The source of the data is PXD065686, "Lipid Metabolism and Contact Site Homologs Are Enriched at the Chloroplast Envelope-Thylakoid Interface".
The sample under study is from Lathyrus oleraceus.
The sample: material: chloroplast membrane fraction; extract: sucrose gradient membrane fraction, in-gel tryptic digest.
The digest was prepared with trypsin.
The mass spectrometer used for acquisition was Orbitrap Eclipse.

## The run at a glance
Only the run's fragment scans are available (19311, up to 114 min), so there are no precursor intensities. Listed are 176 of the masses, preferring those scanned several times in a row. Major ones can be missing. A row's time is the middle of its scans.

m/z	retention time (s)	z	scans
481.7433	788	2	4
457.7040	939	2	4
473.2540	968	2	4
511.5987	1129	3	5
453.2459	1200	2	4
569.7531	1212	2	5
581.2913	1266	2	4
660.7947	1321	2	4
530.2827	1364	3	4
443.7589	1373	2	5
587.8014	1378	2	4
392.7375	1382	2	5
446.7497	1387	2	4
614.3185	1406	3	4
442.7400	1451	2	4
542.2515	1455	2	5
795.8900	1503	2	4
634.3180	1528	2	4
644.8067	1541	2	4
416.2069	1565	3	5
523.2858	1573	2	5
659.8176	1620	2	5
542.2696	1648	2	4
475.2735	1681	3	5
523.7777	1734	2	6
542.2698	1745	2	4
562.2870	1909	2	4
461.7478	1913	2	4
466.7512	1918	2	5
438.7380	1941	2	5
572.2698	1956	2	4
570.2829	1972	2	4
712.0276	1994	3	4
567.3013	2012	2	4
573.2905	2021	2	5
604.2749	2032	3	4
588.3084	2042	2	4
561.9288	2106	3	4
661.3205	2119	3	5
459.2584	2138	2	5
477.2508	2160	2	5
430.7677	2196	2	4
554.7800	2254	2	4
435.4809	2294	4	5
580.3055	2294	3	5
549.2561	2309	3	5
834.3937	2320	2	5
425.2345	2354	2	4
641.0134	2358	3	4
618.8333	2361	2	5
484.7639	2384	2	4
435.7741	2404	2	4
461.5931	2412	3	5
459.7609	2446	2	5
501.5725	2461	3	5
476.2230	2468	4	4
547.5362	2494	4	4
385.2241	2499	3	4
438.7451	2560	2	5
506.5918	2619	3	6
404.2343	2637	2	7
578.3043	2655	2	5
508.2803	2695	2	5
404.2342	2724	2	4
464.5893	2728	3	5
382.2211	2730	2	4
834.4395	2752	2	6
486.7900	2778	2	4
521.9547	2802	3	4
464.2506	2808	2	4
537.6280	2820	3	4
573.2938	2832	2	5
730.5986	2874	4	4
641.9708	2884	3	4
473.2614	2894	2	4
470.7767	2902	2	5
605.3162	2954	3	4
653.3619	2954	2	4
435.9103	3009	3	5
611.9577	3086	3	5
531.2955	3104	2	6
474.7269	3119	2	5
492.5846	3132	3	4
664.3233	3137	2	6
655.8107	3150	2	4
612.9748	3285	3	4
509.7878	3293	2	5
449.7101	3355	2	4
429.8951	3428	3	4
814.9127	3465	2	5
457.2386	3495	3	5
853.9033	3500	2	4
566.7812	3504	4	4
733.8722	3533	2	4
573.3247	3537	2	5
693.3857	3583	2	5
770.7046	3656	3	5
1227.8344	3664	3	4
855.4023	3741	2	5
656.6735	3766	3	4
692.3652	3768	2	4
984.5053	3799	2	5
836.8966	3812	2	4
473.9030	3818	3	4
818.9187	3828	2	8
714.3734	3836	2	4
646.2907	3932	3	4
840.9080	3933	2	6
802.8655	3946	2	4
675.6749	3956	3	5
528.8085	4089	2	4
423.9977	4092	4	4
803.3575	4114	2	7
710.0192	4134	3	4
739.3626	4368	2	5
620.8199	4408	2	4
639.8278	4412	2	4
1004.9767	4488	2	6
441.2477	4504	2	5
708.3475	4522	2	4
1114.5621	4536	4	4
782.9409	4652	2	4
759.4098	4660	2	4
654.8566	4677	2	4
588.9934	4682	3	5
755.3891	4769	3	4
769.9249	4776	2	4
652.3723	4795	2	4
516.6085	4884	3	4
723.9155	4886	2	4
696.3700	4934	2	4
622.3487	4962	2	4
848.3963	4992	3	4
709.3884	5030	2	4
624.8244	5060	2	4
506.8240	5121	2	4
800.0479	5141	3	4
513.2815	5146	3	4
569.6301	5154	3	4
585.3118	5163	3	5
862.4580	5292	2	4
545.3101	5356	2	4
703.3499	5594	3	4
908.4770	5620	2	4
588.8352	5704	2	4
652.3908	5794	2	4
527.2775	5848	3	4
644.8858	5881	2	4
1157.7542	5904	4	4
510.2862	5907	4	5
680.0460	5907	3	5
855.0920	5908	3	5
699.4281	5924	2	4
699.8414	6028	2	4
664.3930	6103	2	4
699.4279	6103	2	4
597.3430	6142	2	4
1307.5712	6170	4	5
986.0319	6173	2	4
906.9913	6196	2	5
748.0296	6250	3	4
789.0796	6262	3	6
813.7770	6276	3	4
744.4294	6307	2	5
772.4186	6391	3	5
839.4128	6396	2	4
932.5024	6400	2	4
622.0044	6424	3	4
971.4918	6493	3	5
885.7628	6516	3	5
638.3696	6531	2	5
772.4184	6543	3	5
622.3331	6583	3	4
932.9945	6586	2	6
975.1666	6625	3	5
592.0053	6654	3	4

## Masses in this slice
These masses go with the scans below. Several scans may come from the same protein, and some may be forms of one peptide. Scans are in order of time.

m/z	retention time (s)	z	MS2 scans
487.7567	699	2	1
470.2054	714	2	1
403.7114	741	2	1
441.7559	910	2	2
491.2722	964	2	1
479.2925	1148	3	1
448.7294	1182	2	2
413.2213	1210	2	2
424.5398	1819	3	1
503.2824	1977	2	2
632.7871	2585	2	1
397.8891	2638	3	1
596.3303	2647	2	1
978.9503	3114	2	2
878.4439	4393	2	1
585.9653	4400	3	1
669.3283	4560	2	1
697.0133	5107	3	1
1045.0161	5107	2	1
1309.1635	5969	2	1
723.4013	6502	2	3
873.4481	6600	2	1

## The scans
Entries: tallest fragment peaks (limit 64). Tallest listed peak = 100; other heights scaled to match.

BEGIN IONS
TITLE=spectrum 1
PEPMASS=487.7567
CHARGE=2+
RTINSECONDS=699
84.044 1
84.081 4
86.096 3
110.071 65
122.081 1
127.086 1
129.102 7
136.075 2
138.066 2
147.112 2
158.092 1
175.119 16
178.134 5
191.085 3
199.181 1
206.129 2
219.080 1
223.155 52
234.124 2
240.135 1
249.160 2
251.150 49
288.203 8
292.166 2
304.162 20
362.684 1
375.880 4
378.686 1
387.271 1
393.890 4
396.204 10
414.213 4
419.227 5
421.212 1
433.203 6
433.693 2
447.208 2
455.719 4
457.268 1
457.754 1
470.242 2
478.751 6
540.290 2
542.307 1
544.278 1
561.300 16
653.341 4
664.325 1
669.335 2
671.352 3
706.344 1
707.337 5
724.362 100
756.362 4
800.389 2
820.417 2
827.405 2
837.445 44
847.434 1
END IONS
Call: HLYKEER
Chance of being right: 0.99
Source protein: Protein PLASTID TRANSCRIPTIONALLY ACTIVE 12 (KIW84_015143, A0A9D5H068)
Peaks accounted for: 84.04 imm(E-H2O), 84.08 imm(K-NH3), 86.10 imm(L/I), 110.07 imm(H), 136.08 imm(Y), 158.09 y1-NH3, 175.12 y1, 223.16 a2, 251.15 b2, 292.17 internal YK, 304.16 y2, 362.68 y5(2+), 396.20 b3-H2O, 414.21 b3, 419.23 y6(2+), 433.20 y3, 478.75 p-H2O(2+), 542.31 b4, 544.28 y4-NH3, 561.30 y4, 653.34 b5-H2O, 671.35 b5, 706.34 y5-H2O, 707.34 y5-NH3, 724.36 y5, 800.39 b6, 820.42 y6-NH3, 837.45 y6

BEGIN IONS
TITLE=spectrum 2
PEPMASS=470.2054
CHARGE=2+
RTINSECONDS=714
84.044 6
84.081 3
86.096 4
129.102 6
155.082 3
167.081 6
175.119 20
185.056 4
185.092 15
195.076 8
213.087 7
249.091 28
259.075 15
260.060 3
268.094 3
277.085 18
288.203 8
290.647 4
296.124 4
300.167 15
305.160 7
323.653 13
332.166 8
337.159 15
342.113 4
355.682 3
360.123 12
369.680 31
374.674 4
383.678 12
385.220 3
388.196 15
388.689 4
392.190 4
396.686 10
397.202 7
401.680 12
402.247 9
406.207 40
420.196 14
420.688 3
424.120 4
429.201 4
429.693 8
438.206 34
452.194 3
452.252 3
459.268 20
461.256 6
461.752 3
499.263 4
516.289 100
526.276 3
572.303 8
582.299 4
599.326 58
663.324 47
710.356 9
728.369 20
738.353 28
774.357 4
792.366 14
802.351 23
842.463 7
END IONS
Call: M[+15.9949]EM[+15.9949]GGNLR
Chance of being right: 0.99
Source protein: ABC transporter I member 11 (KIW84_035469, A0A9D4Y1D5)
Peaks accounted for: 84.04 imm(E-H2O), 86.10 imm(L/I), 175.12 y1, 213.09 b2-CH4SO, 249.09 a2, 259.08 b2-H2O, 277.09 b2, 288.20 y2, 300.17 y6-CH4SO(2+), 323.65 y6-NH3(2+), 332.17 y6(2+), 360.12 b3-CH4SO, 385.22 y3-NH3, 396.69 y7(2+), 402.25 y3, 424.12 b3, 438.21 p-CH4SO(2+), 459.27 y4, 499.26 y5-NH3, 516.29 y5, 599.33 y6-CH4SO, 663.32 y6, 728.37 y7-CH4SO, 774.36 y7-H2O, 792.37 y7

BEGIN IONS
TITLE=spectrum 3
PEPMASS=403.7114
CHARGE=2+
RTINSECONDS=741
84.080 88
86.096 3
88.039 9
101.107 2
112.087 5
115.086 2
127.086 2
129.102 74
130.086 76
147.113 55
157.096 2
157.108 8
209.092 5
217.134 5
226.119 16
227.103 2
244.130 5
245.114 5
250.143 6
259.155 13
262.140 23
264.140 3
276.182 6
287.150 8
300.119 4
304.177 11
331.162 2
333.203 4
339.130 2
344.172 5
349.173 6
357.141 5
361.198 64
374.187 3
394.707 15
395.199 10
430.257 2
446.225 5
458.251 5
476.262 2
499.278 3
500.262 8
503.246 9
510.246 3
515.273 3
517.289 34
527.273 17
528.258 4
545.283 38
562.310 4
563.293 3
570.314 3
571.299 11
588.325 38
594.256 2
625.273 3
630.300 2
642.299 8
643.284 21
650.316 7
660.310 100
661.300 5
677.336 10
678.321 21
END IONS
Call: RFGPSDK
Chance of being right: 0.99
Source protein: Outer envelope pore protein 37, chloroplastic (OEP37, Q4LDF9)
Peaks accounted for: 84.08 imm(K-NH3), 88.04 imm(D), 101.11 imm(K), 112.09 imm(R-NH3), 129.10 y1-H2O, 130.09 y1-NH3, 147.11 y1, 244.13 y2-H2O, 245.11 y2-NH3, 262.14 y2, 264.14 b5-H2O(2+), 276.18 a2, 287.15 b2-NH3, 300.12 internal PSD, 304.18 b2, 331.16 y3-H2O, 333.20 a3, 344.17 b3-NH3, 349.17 y3, 357.14 internal GPSD, 361.20 b3, 394.71 p-H2O(2+), 395.20 p-NH3(2+), 430.26 a4, 446.23 y4, 458.25 b4, 503.25 y5, 517.29 a5, 527.27 b5-H2O, 528.26 b5-NH3, 545.28 b5, 642.30 b6-H2O, 643.28 b6-NH3, 650.32 y6, 660.31 b6

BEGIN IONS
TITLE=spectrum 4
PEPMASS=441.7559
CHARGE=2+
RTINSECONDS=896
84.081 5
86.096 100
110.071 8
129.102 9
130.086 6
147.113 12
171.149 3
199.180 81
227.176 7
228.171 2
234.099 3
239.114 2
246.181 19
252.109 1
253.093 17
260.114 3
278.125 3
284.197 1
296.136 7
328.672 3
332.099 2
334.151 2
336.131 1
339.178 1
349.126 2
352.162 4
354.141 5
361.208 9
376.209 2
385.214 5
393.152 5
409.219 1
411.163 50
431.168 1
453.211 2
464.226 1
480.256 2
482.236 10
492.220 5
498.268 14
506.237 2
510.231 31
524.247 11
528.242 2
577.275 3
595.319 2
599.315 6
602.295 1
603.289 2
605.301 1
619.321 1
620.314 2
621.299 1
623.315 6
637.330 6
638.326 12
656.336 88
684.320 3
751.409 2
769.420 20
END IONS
Call: LIGTHDVK
Chance of being right: 0.99
Source protein: Outer envelope pore protein 37, chloroplastic (OEP37, Q4LDF9)
Peaks accounted for: 84.08 imm(K-NH3), 86.10 imm(L/I), 110.07 imm(H), 129.10 y1-H2O, 130.09 y1-NH3, 147.11 y1, 199.18 a2, 227.18 b2, 228.17 y2-H2O, 239.11 internal TH, 246.18 y2, 253.09 internal HD, 278.13 internal GTH-H2O, 284.20 b3, 296.14 internal GTH, 328.67 y6(2+), 336.13 internal THD-H2O, 352.16 internal HDV, 354.14 internal THD, 361.21 y3, 376.21 y7-H2O(2+), 385.21 y7(2+), 409.22 internal IGTH, 411.16 internal GTHD, 453.21 internal THDV, 480.26 y4-H2O, 498.27 y4, 599.32 y5, 619.32 b6-H2O, 637.33 b6, 638.33 y6-H2O, 656.34 y6, 751.41 y7-H2O, 769.42 y7

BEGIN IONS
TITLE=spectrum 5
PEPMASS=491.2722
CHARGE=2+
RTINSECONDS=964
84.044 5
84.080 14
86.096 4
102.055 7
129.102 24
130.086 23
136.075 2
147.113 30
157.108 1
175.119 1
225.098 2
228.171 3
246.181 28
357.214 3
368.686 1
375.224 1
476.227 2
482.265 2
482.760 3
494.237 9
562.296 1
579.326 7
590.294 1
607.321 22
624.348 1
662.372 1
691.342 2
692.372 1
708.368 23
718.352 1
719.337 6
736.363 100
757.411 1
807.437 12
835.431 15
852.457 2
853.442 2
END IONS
Call: RYSSLEVK
Chance of being right: 0.99
Source protein: ABC transporter I member 11 (KIW84_035469, A0A9D4Y1D5)
Peaks accounted for: 84.04 imm(E-H2O), 84.08 imm(K-NH3), 86.10 imm(L/I), 102.06 imm(E), 129.10 y1-H2O, 130.09 y1-NH3, 136.08 imm(Y), 147.11 y1, 228.17 y2-H2O, 246.18 y2, 357.21 y3-H2O, 368.69 b6(2+), 375.22 y3, 476.23 b4-H2O, 482.27 p-H2O(2+), 482.76 p-NH3(2+), 494.24 b4, 579.33 a5, 590.29 b5-NH3, 607.32 b5, 662.37 y6, 708.37 a6, 718.35 b6-H2O, 719.34 b6-NH3, 736.36 b6, 807.44 a7, 835.43 b7

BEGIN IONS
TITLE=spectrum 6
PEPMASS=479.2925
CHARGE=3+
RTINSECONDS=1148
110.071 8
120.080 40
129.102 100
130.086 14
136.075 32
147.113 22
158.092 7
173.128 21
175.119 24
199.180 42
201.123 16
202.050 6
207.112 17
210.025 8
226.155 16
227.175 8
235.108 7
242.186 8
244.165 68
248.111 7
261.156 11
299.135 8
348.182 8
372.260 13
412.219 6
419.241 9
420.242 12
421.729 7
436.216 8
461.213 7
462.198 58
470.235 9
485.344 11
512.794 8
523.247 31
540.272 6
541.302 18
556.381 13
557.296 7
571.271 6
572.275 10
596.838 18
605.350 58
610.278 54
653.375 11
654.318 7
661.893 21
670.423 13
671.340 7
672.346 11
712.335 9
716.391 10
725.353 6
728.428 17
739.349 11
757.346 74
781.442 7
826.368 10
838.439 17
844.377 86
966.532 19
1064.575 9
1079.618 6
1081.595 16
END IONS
Call: IIKGPEQNALKPK
Chance of being right: 0.99
Source protein: SAP domain-containing protein (KIW84_063823, A0A9D4WAX2)
Peaks accounted for: 129.10 y1-H2O, 130.09 y1-NH3, 147.11 y1, 199.18 a2, 226.16 y2-H2O, 227.18 b2, 244.17 y2, 372.26 y3, 412.22 internal KGPE, 485.34 y4, 512.79 y9(2+), 541.30 y10(2+), 556.38 y5, 596.84 y11-NH3(2+), 605.35 y11(2+), 653.38 y12-NH3(2+), 661.89 y12(2+), 670.42 y6, 1064.58 y10-NH3, 1081.60 y10

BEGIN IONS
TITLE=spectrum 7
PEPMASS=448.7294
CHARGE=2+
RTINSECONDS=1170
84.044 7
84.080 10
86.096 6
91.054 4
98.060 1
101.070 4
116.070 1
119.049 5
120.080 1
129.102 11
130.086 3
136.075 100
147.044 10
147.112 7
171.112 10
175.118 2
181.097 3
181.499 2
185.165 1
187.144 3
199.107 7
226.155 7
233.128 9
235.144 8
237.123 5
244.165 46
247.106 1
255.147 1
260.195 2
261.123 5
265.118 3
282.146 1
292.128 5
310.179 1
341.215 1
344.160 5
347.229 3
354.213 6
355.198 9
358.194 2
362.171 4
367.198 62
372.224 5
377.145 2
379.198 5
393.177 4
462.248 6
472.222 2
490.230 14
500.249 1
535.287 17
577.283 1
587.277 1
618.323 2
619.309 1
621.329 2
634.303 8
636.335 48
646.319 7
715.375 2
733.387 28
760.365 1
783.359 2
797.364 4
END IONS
Call: YPTYQPK
Chance of being right: 0.99
Source protein: Multiple organellar RNA editing factor 9 (KIW84_015578, A0A9D5BR69)
Peaks accounted for: 84.04 imm(Q-NH3), 84.08 imm(K-NH3), 101.07 imm(Q), 129.10 y1-H2O, 130.09 y1-NH3, 136.08 imm(Y), 147.11 y1, 171.11 internal PT-CO, 181.10 internal PT-H2O, 199.11 internal PT, 226.16 y2-H2O, 233.13 a2, 237.12 internal TY-CO, 244.17 y2, 247.11 internal TY-H2O, 261.12 b2, 265.12 internal TY, 292.13 internal YQ, 344.16 b3-H2O, 354.21 y3-H2O, 355.20 y3-NH3, 358.19 y6-H2O(2+), 362.17 b3, 367.20 y6(2+), 372.22 y3, 393.18 internal TYQ, 490.23 internal PTYQ, 535.29 y4, 618.32 y5-H2O, 619.31 y5-NH3, 636.34 y5, 715.38 y6-H2O, 733.39 y6

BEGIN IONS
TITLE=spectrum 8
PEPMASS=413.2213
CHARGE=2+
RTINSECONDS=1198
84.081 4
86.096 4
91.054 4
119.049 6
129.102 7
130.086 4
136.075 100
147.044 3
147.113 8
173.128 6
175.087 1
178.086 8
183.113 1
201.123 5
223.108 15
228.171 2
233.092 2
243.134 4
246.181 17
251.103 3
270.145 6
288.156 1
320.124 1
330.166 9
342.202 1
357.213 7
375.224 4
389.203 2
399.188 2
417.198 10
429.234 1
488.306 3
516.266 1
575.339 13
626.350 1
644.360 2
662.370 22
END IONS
Relative to scan 5, this peptide measures about 156.10 Da lighter. Shared peaks include that scan's y1, y2, y3 and y6.
Call: YSSLEVK
Chance of being right: 0.99
Source protein: ABC transporter I member 11 (KIW84_035469, A0A9D4Y1D5)
Peaks accounted for: 84.08 imm(K-NH3), 86.10 imm(L/I), 129.10 y1-H2O, 130.09 y1-NH3, 136.08 imm(Y), 147.11 y1, 173.13 internal SL-CO, 183.11 internal SL-H2O, 201.12 internal SL, 223.11 a2, 228.17 y2-H2O, 233.09 b2-H2O, 243.13 internal LE, 246.18 y2, 251.10 b2, 270.15 internal SSL-H2O, 288.16 internal SSL, 320.12 b3-H2O, 330.17 internal SLE, 342.20 internal LEV, 357.21 y3-H2O, 375.22 y3, 417.20 internal SSLE, 429.23 internal SLEV, 488.31 y4, 575.34 y5, 644.36 y6-H2O, 662.37 y6

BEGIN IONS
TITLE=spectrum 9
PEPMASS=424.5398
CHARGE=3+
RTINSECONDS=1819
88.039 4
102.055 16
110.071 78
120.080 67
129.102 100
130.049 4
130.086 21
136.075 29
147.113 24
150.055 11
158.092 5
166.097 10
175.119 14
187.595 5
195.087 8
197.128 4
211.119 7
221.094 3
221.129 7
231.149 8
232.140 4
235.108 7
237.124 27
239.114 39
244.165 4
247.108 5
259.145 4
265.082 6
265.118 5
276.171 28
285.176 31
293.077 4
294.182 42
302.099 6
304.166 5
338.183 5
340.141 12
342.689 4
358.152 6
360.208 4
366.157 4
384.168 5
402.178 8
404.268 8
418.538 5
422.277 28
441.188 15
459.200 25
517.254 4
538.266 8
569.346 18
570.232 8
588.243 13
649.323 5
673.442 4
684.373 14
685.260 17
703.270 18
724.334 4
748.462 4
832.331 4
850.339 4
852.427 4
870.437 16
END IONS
Call: HTYGEDFKFK
Chance of being right: 0.99
Source protein: Outer envelope pore protein 37, chloroplastic (OEP37, Q4LDF9)
Peaks accounted for: 88.04 imm(D), 102.06 imm(E), 110.07 imm(H), 120.08 imm(F), 129.10 y1-H2O, 130.09 y1-NH3, 136.08 imm(Y), 147.11 y1, 211.12 a2, 221.09 internal YG, 237.12 internal TY-CO, 239.11 b2, 247.11 internal TY-H2O, 265.12 internal TY, 276.17 y2-H2O, 285.18 y4(2+), 294.18 y2, 302.10 internal GED, 342.69 y5(2+), 384.17 b3-H2O, 402.18 b3, 404.27 y3-H2O, 418.54 p-H2O(3+), 422.28 y3, 441.19 b4-H2O, 459.20 b4, 517.25 y8(2+), 538.27 internal DFKF, 569.35 y4, 570.23 b5-H2O, 588.24 b5, 684.37 y5, 685.26 b6-H2O, 703.27 b6, 832.33 b7-H2O, 850.34 b7, 852.43 y7-H2O, 870.44 y7

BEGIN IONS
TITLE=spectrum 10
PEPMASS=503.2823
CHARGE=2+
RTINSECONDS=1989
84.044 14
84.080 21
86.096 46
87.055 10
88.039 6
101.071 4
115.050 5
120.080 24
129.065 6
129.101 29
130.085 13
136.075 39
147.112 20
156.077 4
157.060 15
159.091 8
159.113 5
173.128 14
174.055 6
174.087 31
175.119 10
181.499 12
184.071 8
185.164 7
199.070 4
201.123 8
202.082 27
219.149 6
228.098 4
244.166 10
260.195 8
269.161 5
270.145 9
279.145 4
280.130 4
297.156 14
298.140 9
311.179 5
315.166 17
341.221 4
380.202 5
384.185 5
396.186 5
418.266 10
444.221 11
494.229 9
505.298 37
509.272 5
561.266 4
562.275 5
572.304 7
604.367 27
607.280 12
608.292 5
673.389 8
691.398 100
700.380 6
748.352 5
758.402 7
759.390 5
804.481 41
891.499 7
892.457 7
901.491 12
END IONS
Call: NSLSVSGTLK
Chance of being right: 0.99
Source protein: Outer envelope pore protein 37, chloroplastic (OEP37, Q4LDF9)
Peaks accounted for: 84.08 imm(K-NH3), 86.10 imm(L/I), 87.06 a1, 129.10 y1-H2O, 130.09 y1-NH3, 147.11 y1, 173.13 internal SL-CO, 174.09 a2, 184.07 b2-H2O, 201.12 internal SL, 202.08 b2, 260.20 y2, 297.16 b3-H2O, 298.14 b3-NH3, 315.17 b3, 384.19 b4-H2O, 418.27 y4, 505.30 y5, 604.37 y6, 673.39 y7-H2O, 691.40 y7, 804.48 y8

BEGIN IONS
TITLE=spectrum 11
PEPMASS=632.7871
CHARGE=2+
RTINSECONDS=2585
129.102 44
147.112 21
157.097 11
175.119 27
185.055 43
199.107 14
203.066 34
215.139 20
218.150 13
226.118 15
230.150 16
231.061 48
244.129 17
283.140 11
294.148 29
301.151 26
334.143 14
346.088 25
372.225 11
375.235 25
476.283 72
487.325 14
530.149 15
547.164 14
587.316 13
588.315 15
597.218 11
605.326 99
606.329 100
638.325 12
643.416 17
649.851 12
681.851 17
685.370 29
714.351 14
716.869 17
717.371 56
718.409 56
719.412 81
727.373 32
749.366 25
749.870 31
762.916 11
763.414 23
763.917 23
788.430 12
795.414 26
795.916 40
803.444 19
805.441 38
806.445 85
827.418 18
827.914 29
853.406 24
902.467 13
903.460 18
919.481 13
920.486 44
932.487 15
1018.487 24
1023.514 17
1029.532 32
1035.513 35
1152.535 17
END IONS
Call: DDDNSLETSLR
Chance of being right: 0.99
Source protein: SAP domain-containing protein (KIW84_063823, A0A9D4WAX2)
Peaks accounted for: 175.12 y1, 203.07 a2, 231.06 b2, 346.09 b3, 375.24 y3, 476.28 y4, 547.16 b5, 587.32 y5-H2O, 605.33 y5, 718.41 y6, 805.44 y7, 919.48 y8

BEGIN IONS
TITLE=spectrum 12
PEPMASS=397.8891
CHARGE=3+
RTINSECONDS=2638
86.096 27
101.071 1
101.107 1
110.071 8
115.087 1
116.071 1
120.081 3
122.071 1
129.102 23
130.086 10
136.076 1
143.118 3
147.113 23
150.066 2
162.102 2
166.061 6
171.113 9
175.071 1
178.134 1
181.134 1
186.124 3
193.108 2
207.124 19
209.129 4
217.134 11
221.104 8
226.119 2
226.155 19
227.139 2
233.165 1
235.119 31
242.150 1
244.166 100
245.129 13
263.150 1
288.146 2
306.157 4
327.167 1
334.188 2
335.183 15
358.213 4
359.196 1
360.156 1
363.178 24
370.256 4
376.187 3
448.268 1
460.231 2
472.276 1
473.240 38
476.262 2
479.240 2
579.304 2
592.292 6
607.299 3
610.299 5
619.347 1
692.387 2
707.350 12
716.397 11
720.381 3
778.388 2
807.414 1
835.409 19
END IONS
Call: IGAPHPFIDPK
Chance of being right: 0.99
Source protein: Protein PLASTID TRANSCRIPTIONALLY ACTIVE 12 (KIW84_015143, A0A9D5H068)
Peaks accounted for: 86.10 imm(L/I), 101.11 imm(K), 110.07 imm(H), 120.08 imm(F), 129.10 y1-H2O, 130.09 y1-NH3, 143.12 a2, 147.11 y1, 171.11 b2, 226.12 internal GAP, 226.16 y2-H2O, 227.14 y2-NH3, 242.15 b3, 244.17 y2, 306.16 internal APH, 358.21 internal PFI, 359.20 y3, 363.18 internal GAPH, 376.19 internal FID, 448.27 a5, 472.28 y4, 473.24 internal PFID, 476.26 b5, 479.24 internal PHPF, 619.35 y5, 692.39 a7, 707.35 internal PHPFID, 716.40 y6, 720.38 b7

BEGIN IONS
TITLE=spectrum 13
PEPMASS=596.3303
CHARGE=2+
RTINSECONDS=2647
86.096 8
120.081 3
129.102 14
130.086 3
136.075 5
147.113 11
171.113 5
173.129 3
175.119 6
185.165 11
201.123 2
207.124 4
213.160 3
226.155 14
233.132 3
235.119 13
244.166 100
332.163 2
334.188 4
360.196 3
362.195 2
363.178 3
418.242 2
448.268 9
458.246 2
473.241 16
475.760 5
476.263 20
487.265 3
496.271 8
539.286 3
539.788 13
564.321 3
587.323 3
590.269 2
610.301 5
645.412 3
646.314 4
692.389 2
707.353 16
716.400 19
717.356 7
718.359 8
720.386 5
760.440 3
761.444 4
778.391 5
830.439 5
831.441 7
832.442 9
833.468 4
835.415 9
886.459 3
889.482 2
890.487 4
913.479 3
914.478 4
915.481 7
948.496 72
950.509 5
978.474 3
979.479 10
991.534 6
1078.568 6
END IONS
Same neutral mass as scan 12, in a different charge state and at about the same time. The peaks in common include that scan's b2, b5, b7, y1, y2 and y6.
Call: IGAPHPFIDPK
Chance of being right: 0.99
Source protein: Protein PLASTID TRANSCRIPTIONALLY ACTIVE 12 (KIW84_015143, A0A9D5H068)
Peaks accounted for: 86.10 imm(L/I), 120.08 imm(F), 129.10 y1-H2O, 130.09 y1-NH3, 147.11 y1, 171.11 b2, 207.12 internal PH-CO, 226.16 y2-H2O, 235.12 internal PH, 244.17 y2, 363.18 internal GAPH, 448.27 a5, 458.25 b5-H2O, 473.24 internal PFID, 475.76 y8(2+), 476.26 b5, 539.79 y10(2+), 587.32 p-H2O(2+), 692.39 a7, 707.35 internal PHPFID, 716.40 y6, 720.39 b7, 833.47 b8, 948.50 b9, 950.51 y8, 1078.57 y10

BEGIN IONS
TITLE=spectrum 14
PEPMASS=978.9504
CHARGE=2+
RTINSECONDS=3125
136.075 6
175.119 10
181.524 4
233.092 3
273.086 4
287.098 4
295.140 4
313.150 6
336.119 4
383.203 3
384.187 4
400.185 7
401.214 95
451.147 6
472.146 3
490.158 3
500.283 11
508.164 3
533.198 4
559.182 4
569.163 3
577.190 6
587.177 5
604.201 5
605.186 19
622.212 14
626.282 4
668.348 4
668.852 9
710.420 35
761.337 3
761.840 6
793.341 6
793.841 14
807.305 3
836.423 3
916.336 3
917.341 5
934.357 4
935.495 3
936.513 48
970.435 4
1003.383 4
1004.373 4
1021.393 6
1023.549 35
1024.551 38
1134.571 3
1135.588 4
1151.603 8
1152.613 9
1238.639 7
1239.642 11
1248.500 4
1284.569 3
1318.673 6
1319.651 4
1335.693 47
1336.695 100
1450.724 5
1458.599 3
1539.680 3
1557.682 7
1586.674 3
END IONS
Call: YGDDGNPSQSPEPLVPER
Chance of being right: 0.99
Source protein: ABC transporter I member 11 (KIW84_035469, A0A9D4Y1D5)
Peaks accounted for: 136.08 imm(Y), 175.12 y1, 287.10 internal DGN, 295.14 internal PSQ-H2O, 313.15 internal PSQ, 336.12 b3, 383.20 y3-H2O, 384.19 y3-NH3, 400.19 internal PSQS, 401.21 y3, 451.15 b4, 490.16 b5-H2O, 500.28 y4, 508.16 b5, 604.20 b6-H2O, 605.19 b6-NH3, 622.21 b6, 626.28 internal PSQSPE, 668.35 y12(2+), 710.42 y6, 916.34 b9-H2O, 934.36 b9, 936.51 y8, 970.44 p-NH3(2+), 1003.38 b10-H2O, 1021.39 b10, 1023.55 y9, 1024.55 y9 13C, 1134.57 y10-NH3, 1151.60 y10, 1152.61 y10 13C, 1238.64 y11, 1318.67 y12-NH3, 1335.69 y12

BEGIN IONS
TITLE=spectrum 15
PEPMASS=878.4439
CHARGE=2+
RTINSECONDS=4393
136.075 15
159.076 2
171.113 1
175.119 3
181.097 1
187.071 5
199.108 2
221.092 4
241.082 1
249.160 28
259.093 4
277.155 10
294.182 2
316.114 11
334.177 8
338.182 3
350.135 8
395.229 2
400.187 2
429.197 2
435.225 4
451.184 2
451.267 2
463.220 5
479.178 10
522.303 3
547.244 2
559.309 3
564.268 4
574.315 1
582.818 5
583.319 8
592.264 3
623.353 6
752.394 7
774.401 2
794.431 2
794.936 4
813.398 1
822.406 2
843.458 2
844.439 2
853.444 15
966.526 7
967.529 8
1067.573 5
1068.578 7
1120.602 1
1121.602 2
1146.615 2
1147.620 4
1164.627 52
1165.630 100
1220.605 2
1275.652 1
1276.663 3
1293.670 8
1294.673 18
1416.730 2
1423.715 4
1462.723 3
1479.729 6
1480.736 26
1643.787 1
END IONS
Call: IYGEEPTLTETALYR
Chance of being right: 0.99
Source protein: Protein PLASTID TRANSCRIPTIONALLY ACTIVE 12 (KIW84_015143, A0A9D5H068)
Peaks accounted for: 136.08 imm(Y), 159.08 internal GE-CO, 171.11 internal PT-CO, 175.12 y1, 181.10 internal PT-H2O, 187.07 internal GE, 199.11 internal PT, 221.09 internal YG, 241.08 internal EE-H2O, 249.16 a2, 259.09 internal EE, 277.16 b2, 316.11 internal GEE, 334.18 b3, 338.18 y2, 350.14 internal YGE, 435.23 a4, 451.27 y3, 463.22 b4, 479.18 internal YGEE, 522.30 y4, 564.27 a5, 582.82 y10(2+), 592.26 b5, 623.35 y5, 752.39 y6, 853.44 y7, 966.53 y8, 967.53 y8 13C, 1067.57 y9, 1146.62 y10-H2O, 1164.63 y10, 1275.65 y11-H2O, 1293.67 y11, 1479.73 y13

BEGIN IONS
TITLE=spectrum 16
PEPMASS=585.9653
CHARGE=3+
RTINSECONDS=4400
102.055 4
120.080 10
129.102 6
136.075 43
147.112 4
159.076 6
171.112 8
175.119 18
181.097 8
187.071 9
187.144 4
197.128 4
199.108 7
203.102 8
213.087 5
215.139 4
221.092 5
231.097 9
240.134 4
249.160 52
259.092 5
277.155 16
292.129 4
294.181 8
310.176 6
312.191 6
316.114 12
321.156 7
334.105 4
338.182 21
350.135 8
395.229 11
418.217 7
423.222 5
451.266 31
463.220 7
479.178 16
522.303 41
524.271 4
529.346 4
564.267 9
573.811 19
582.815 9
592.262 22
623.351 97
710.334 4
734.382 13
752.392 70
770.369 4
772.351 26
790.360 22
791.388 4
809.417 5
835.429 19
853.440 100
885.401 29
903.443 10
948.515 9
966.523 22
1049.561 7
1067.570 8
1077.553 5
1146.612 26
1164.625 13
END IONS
The same neutral mass as scan 15, in a different charge state and at about the same time. The peaks in common include scan 15's y4, y5, y6, y7, y8, y9, y10 and y10(2+).
Call: IYGEEPTLTETALYR
Chance of being right: 0.99
Source protein: Protein PLASTID TRANSCRIPTIONALLY ACTIVE 12 (KIW84_015143, A0A9D5H068)
Peaks accounted for: 102.06 imm(E), 136.08 imm(Y), 159.08 internal GE-CO, 171.11 internal PT-CO, 175.12 y1, 181.10 internal PT-H2O, 187.07 internal GE, 187.14 internal TL-CO, 197.13 internal TL-H2O, 199.11 internal PT, 203.10 internal TE-CO, 213.09 internal TE-H2O, 215.14 internal TL, 221.09 internal YG, 231.10 internal TE, 249.16 a2, 259.09 internal EE, 277.16 b2, 294.18 internal PTL-H2O, 312.19 internal PTL, 316.11 internal GEE, 321.16 y2-NH3, 338.18 y2, 350.14 internal YGE, 418.22 y7-H2O(2+), 451.27 y3, 463.22 b4, 479.18 internal YGEE, 522.30 y4, 564.27 a5, 573.81 y10-H2O(2+), 582.82 y10(2+), 592.26 b5, 623.35 y5, 734.38 y6-H2O, 752.39 y6, 772.35 b7-H2O, 790.36 b7, 835.43 y7-H2O, 853.44 y7, 903.44 b8, 948.52 y8-H2O, 966.52 y8, 1049.56 y9-H2O, 1067.57 y9, 1146.61 y10-H2O, 1164.63 y10

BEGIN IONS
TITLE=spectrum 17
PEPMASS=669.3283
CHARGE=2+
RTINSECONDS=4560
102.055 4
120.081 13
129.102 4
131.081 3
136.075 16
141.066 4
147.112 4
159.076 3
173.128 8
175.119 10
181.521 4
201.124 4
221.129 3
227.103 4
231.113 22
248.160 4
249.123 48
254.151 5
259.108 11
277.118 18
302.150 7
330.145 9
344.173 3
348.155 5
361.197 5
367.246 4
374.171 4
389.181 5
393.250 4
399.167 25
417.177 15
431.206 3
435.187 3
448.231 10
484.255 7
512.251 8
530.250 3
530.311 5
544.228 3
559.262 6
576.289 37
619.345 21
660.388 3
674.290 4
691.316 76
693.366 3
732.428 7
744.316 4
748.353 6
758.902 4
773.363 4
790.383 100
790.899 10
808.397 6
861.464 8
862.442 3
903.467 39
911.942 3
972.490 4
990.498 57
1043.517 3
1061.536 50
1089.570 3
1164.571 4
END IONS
Call: EFASLVDQSWR
Chance of being right: 0.99
Source protein: ABC transporter I member 11 (KIW84_035469, A0A9D4Y1D5)
Peaks accounted for: 102.06 a1, 120.08 imm(F), 131.08 internal AS-CO, 141.07 internal AS-H2O, 159.08 internal AS, 173.13 internal SL-CO, 175.12 y1, 201.12 internal SL, 249.12 a2, 259.11 b2-H2O, 277.12 b2, 330.15 b3-H2O, 344.17 y2-NH3, 348.16 b3, 361.20 y2, 417.18 b4-H2O, 431.21 y3-NH3, 435.19 b4, 448.23 y3, 559.26 y4-NH3, 576.29 y4, 674.29 y5-NH3, 691.32 y5, 773.36 y6-NH3, 790.38 y6, 903.47 y7, 972.49 y8-H2O, 990.50 y8, 1043.52 y9-H2O, 1061.54 y9
Likely also present: RPIYYDEGTRPM[+15.9949]LYDEGLEITK, charge 4, m/z 669.58; its peaks: 147.11 y1, 248.16 y2, 367.25 b3, 530.31 b4, 660.39 y6, 808.40 b6

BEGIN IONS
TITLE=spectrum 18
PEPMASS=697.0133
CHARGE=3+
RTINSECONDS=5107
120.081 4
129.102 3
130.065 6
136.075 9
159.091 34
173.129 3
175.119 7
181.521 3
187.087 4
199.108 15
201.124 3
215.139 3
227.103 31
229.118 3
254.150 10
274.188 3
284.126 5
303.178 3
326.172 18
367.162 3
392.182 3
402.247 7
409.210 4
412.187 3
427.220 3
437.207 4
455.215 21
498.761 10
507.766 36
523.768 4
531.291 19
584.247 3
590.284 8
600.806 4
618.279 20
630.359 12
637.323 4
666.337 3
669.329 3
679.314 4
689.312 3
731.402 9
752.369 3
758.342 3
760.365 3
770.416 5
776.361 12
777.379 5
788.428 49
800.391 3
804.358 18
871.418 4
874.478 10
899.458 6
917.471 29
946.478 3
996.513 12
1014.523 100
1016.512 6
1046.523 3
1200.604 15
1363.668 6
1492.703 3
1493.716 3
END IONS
Call: ASIPEVEYWPEGTVEQVR
Chance of being right: 0.99
Source protein: Protein PLASTID TRANSCRIPTIONALLY ACTIVE 12 (KIW84_015143, A0A9D5H068)
Peaks accounted for: 136.08 imm(Y), 159.09 imm(W), 173.13 internal SI-CO, 175.12 y1, 199.11 internal PE-CO, 201.12 internal SI, 227.10 internal PE, 229.12 internal EV, 254.15 b3-H2O, 274.19 y2, 284.13 internal PEG, 326.17 internal PEV, 392.18 internal VEY, 402.25 y3, 427.22 internal SIPE, 455.22 internal PEVE, 498.76 y9-H2O(2+), 507.77 y9(2+), 531.29 y4, 600.81 y10(2+), 618.28 internal PEVEY, 630.36 y5, 731.40 y6, 770.42 y7-H2O, 788.43 y7, 804.36 internal PEVEYW, 871.42 b8-H2O, 899.46 y8-H2O, 917.47 y8, 996.51 y9-H2O, 1014.52 y9, 1200.60 y10, 1363.67 y11, 1492.70 y12, 1493.72 y12 13C

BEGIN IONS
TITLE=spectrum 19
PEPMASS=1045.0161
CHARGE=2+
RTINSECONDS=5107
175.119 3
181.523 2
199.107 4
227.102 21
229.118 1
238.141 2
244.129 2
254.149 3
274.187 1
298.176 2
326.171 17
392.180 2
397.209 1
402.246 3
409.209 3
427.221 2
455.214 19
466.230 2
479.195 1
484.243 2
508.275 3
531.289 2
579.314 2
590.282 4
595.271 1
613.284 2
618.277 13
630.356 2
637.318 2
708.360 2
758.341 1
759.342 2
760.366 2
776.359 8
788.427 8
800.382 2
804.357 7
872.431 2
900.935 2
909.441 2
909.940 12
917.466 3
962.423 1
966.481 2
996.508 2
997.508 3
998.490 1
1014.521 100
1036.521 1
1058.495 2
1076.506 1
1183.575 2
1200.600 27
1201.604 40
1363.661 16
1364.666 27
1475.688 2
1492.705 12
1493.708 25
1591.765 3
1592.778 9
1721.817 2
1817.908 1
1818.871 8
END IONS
The same neutral mass as scan 18, in a different charge state and at about the same time. Recurring here: scan 18's y4, y5, y7, y8, y9, y10, y11 and y12.
Call: ASIPEVEYWPEGTVEQVR
Chance of being right: 0.99
Source protein: Protein PLASTID TRANSCRIPTIONALLY ACTIVE 12 (KIW84_015143, A0A9D5H068)
Peaks accounted for: 175.12 y1, 199.11 internal PE-CO, 227.10 internal PE, 229.12 internal EV, 254.15 b3-H2O, 274.19 y2, 298.18 internal SIP, 326.17 internal PEV, 392.18 internal VEY, 402.25 y3, 427.22 internal SIPE, 455.21 internal PEVE, 479.20 internal EYW, 484.24 internal PEGTV, 531.29 y4, 579.31 b6-H2O, 613.28 internal PEGTVE, 618.28 internal PEVEY, 630.36 y5, 708.36 b7-H2O, 788.43 y7, 804.36 internal PEVEYW, 909.44 y15(2+), 917.47 y8, 996.51 y9-H2O, 1014.52 y9, 1183.58 y10-NH3, 1200.60 y10, 1201.60 y10 13C, 1363.66 y11, 1475.69 y12-NH3, 1492.71 y12, 1591.77 y13

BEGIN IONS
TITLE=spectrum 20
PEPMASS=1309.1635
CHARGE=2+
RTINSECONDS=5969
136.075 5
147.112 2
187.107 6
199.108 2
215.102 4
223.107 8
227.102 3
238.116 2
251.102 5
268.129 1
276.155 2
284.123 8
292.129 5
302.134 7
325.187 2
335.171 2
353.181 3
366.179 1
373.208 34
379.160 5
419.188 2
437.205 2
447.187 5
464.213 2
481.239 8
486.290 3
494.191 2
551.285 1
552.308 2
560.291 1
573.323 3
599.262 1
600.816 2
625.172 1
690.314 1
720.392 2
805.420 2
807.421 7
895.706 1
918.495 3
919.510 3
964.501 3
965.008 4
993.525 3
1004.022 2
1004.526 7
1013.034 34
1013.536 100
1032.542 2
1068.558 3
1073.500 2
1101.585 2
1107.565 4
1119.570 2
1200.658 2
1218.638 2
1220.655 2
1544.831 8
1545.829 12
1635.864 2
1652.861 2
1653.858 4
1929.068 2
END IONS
Call: DVSYQPPGTQPNLLNSVSFSLPEK
Chance of being right: 0.99
Source protein: ABC transporter I member 11 (KIW84_035469, A0A9D4Y1D5)
Peaks accounted for: 136.08 imm(Y), 147.11 y1, 187.11 a2, 199.11 internal PE-CO, 215.10 b2, 223.11 internal SY-CO, 227.10 internal PE, 251.10 internal SY, 276.16 y2, 284.12 b3-H2O, 292.13 internal YQ, 302.13 b3, 325.19 internal PNL, 353.18 internal PPGT, 373.21 y3, 379.16 internal SYQ, 447.19 b4-H2O, 481.24 internal PPGTQ, 486.29 y4, 573.32 y5, 690.31 b6, 720.39 y6, 807.42 y7, 964.50 y18(2+), 965.01 y18(2+) 13C, 993.53 y9, 1004.02 y19-H2O(2+), 1004.53 y19-NH3(2+), 1013.03 y19(2+), 1068.56 y20-NH3(2+), 1073.50 b10, 1107.57 y10, 1220.66 y11, 1544.83 y14, 1545.83 y14 13C

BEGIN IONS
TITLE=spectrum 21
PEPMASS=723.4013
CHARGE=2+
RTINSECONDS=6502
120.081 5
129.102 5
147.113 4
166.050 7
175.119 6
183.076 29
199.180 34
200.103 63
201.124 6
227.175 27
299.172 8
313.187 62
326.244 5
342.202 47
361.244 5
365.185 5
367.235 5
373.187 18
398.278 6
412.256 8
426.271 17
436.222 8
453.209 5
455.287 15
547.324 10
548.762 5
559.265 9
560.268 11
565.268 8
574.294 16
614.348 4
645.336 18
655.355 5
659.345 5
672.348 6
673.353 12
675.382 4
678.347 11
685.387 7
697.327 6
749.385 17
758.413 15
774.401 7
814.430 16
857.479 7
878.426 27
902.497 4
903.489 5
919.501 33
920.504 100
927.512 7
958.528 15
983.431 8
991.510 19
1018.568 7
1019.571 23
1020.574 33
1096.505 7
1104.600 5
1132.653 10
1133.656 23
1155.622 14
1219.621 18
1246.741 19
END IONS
Call: IIDLLEALEAM[+15.9949]AK
Chance of being right: 0.99
Source protein: SAP domain-containing protein (KIW84_063823, A0A9D4WAX2)
Peaks accounted for: 129.10 y1-H2O, 147.11 y1, 199.18 a2, 201.12 y2-NH3, 227.18 b2, 342.20 b3, 365.19 y3, 436.22 y4, 455.29 b4, 565.27 y5, 614.35 y6-CH4SO, 678.35 y6, 685.39 y7-CH4SO, 749.39 y7, 814.43 y8-CH4SO, 878.43 y8, 927.51 y9-CH4SO, 991.51 y9, 1104.60 y10, 1155.62 y11-CH4SO, 1219.62 y11
Likely also present: AQLLVPFQWLTK, charge 2, m/z 722.42; its peaks: 200.10 b2, 313.19 b3, 361.24 y3, 426.27 b4, 547.32 y4, 675.38 y5, 919.50 y7, 1018.57 y8

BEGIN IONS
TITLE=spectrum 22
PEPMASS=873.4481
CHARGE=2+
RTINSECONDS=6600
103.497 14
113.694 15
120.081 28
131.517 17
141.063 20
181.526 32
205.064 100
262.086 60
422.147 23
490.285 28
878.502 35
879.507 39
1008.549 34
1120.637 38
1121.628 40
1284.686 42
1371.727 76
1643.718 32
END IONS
Call: M[+15.9949]GGLSYLEFLQTLEK selected as M+1
Chance of being right: 0.85
Peaks accounted for: 120.08 imm(F), 205.06 b2, 262.09 b3, 490.29 y4, 878.50 y7, 879.51 y7 13C, 1120.64 y9

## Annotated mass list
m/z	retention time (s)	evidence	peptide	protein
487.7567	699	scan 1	HLYKEER	Protein PLASTID TRANSCRIPTIONALLY ACTIVE 12 (A0A9D5H068)
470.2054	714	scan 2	M[+15.9949]EM[+15.9949]GGNLR	ABC transporter I member 11 (A0A9D4Y1D5)
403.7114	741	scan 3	RFGPSDK	OEP37
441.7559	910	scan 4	LIGTHDVK	OEP37
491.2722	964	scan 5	RYSSLEVK	ABC transporter I member 11 (A0A9D4Y1D5)
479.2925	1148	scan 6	IIKGPEQNALKPK	SAP domain-containing protein (A0A9D4WAX2)
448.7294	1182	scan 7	YPTYQPK	Multiple organellar RNA editing factor 9 (A0A9D5BR69)
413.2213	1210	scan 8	YSSLEVK	ABC transporter I member 11 (A0A9D4Y1D5)
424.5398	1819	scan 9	HTYGEDFKFK	OEP37
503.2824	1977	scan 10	NSLSVSGTLK	OEP37
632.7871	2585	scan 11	DDDNSLETSLR	SAP domain-containing protein (A0A9D4WAX2)
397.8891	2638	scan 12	IGAPHPFIDPK	Protein PLASTID TRANSCRIPTIONALLY ACTIVE 12 (A0A9D5H068)
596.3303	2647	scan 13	IGAPHPFIDPK	Protein PLASTID TRANSCRIPTIONALLY ACTIVE 12 (A0A9D5H068)
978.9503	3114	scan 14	YGDDGNPSQSPEPLVPER	ABC transporter I member 11 (A0A9D4Y1D5)
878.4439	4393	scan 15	IYGEEPTLTETALYR	Protein PLASTID TRANSCRIPTIONALLY ACTIVE 12 (A0A9D5H068)
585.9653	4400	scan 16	IYGEEPTLTETALYR	Protein PLASTID TRANSCRIPTIONALLY ACTIVE 12 (A0A9D5H068)
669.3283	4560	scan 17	EFASLVDQSWR	ABC transporter I member 11 (A0A9D4Y1D5)
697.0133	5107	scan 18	ASIPEVEYWPEGTVEQVR	Protein PLASTID TRANSCRIPTIONALLY ACTIVE 12 (A0A9D5H068)
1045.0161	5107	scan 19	ASIPEVEYWPEGTVEQVR	Protein PLASTID TRANSCRIPTIONALLY ACTIVE 12 (A0A9D5H068)
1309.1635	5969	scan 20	DVSYQPPGTQPNLLNSVSFSLPEK	ABC transporter I member 11 (A0A9D4Y1D5)
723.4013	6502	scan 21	IIDLLEALEAM[+15.9949]AK	SAP domain-containing protein (A0A9D4WAX2)
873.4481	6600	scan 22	M[+15.9949]GGLSYLEFLQTLEK selected as M+1	-

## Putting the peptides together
- Scans 1, 12, 13, 15, 16, 18 and 19: 4 peptides of Protein PLASTID TRANSCRIPTIONALLY ACTIVE 12 (KIW84_015143, A0A9D5H068). These scans cover residues 96-113, 199-209, 261-275 and 279-285 of its 536 residues.
- Scans 2, 5, 8, 14, 17 and 20: 6 peptides of ABC transporter I member 11 (KIW84_035469, A0A9D4Y1D5). These scans cover residues 62-93, 129-146 and 269-287 of its 293 residues.
- Scans 3, 4, 9 and 10: 4 peptides of Outer envelope pore protein 37, chloroplastic (OEP37, Q4LDF9). These scans cover residues 116-123, 181-190, 238-244 and 262-271 of its 329 residues.
- Scans 6, 11 and 21: 3 peptides of SAP domain-containing protein (KIW84_063823, A0A9D4WAX2). These scans cover residues 47-57, 367-379 and 507-519 of its 885 residues.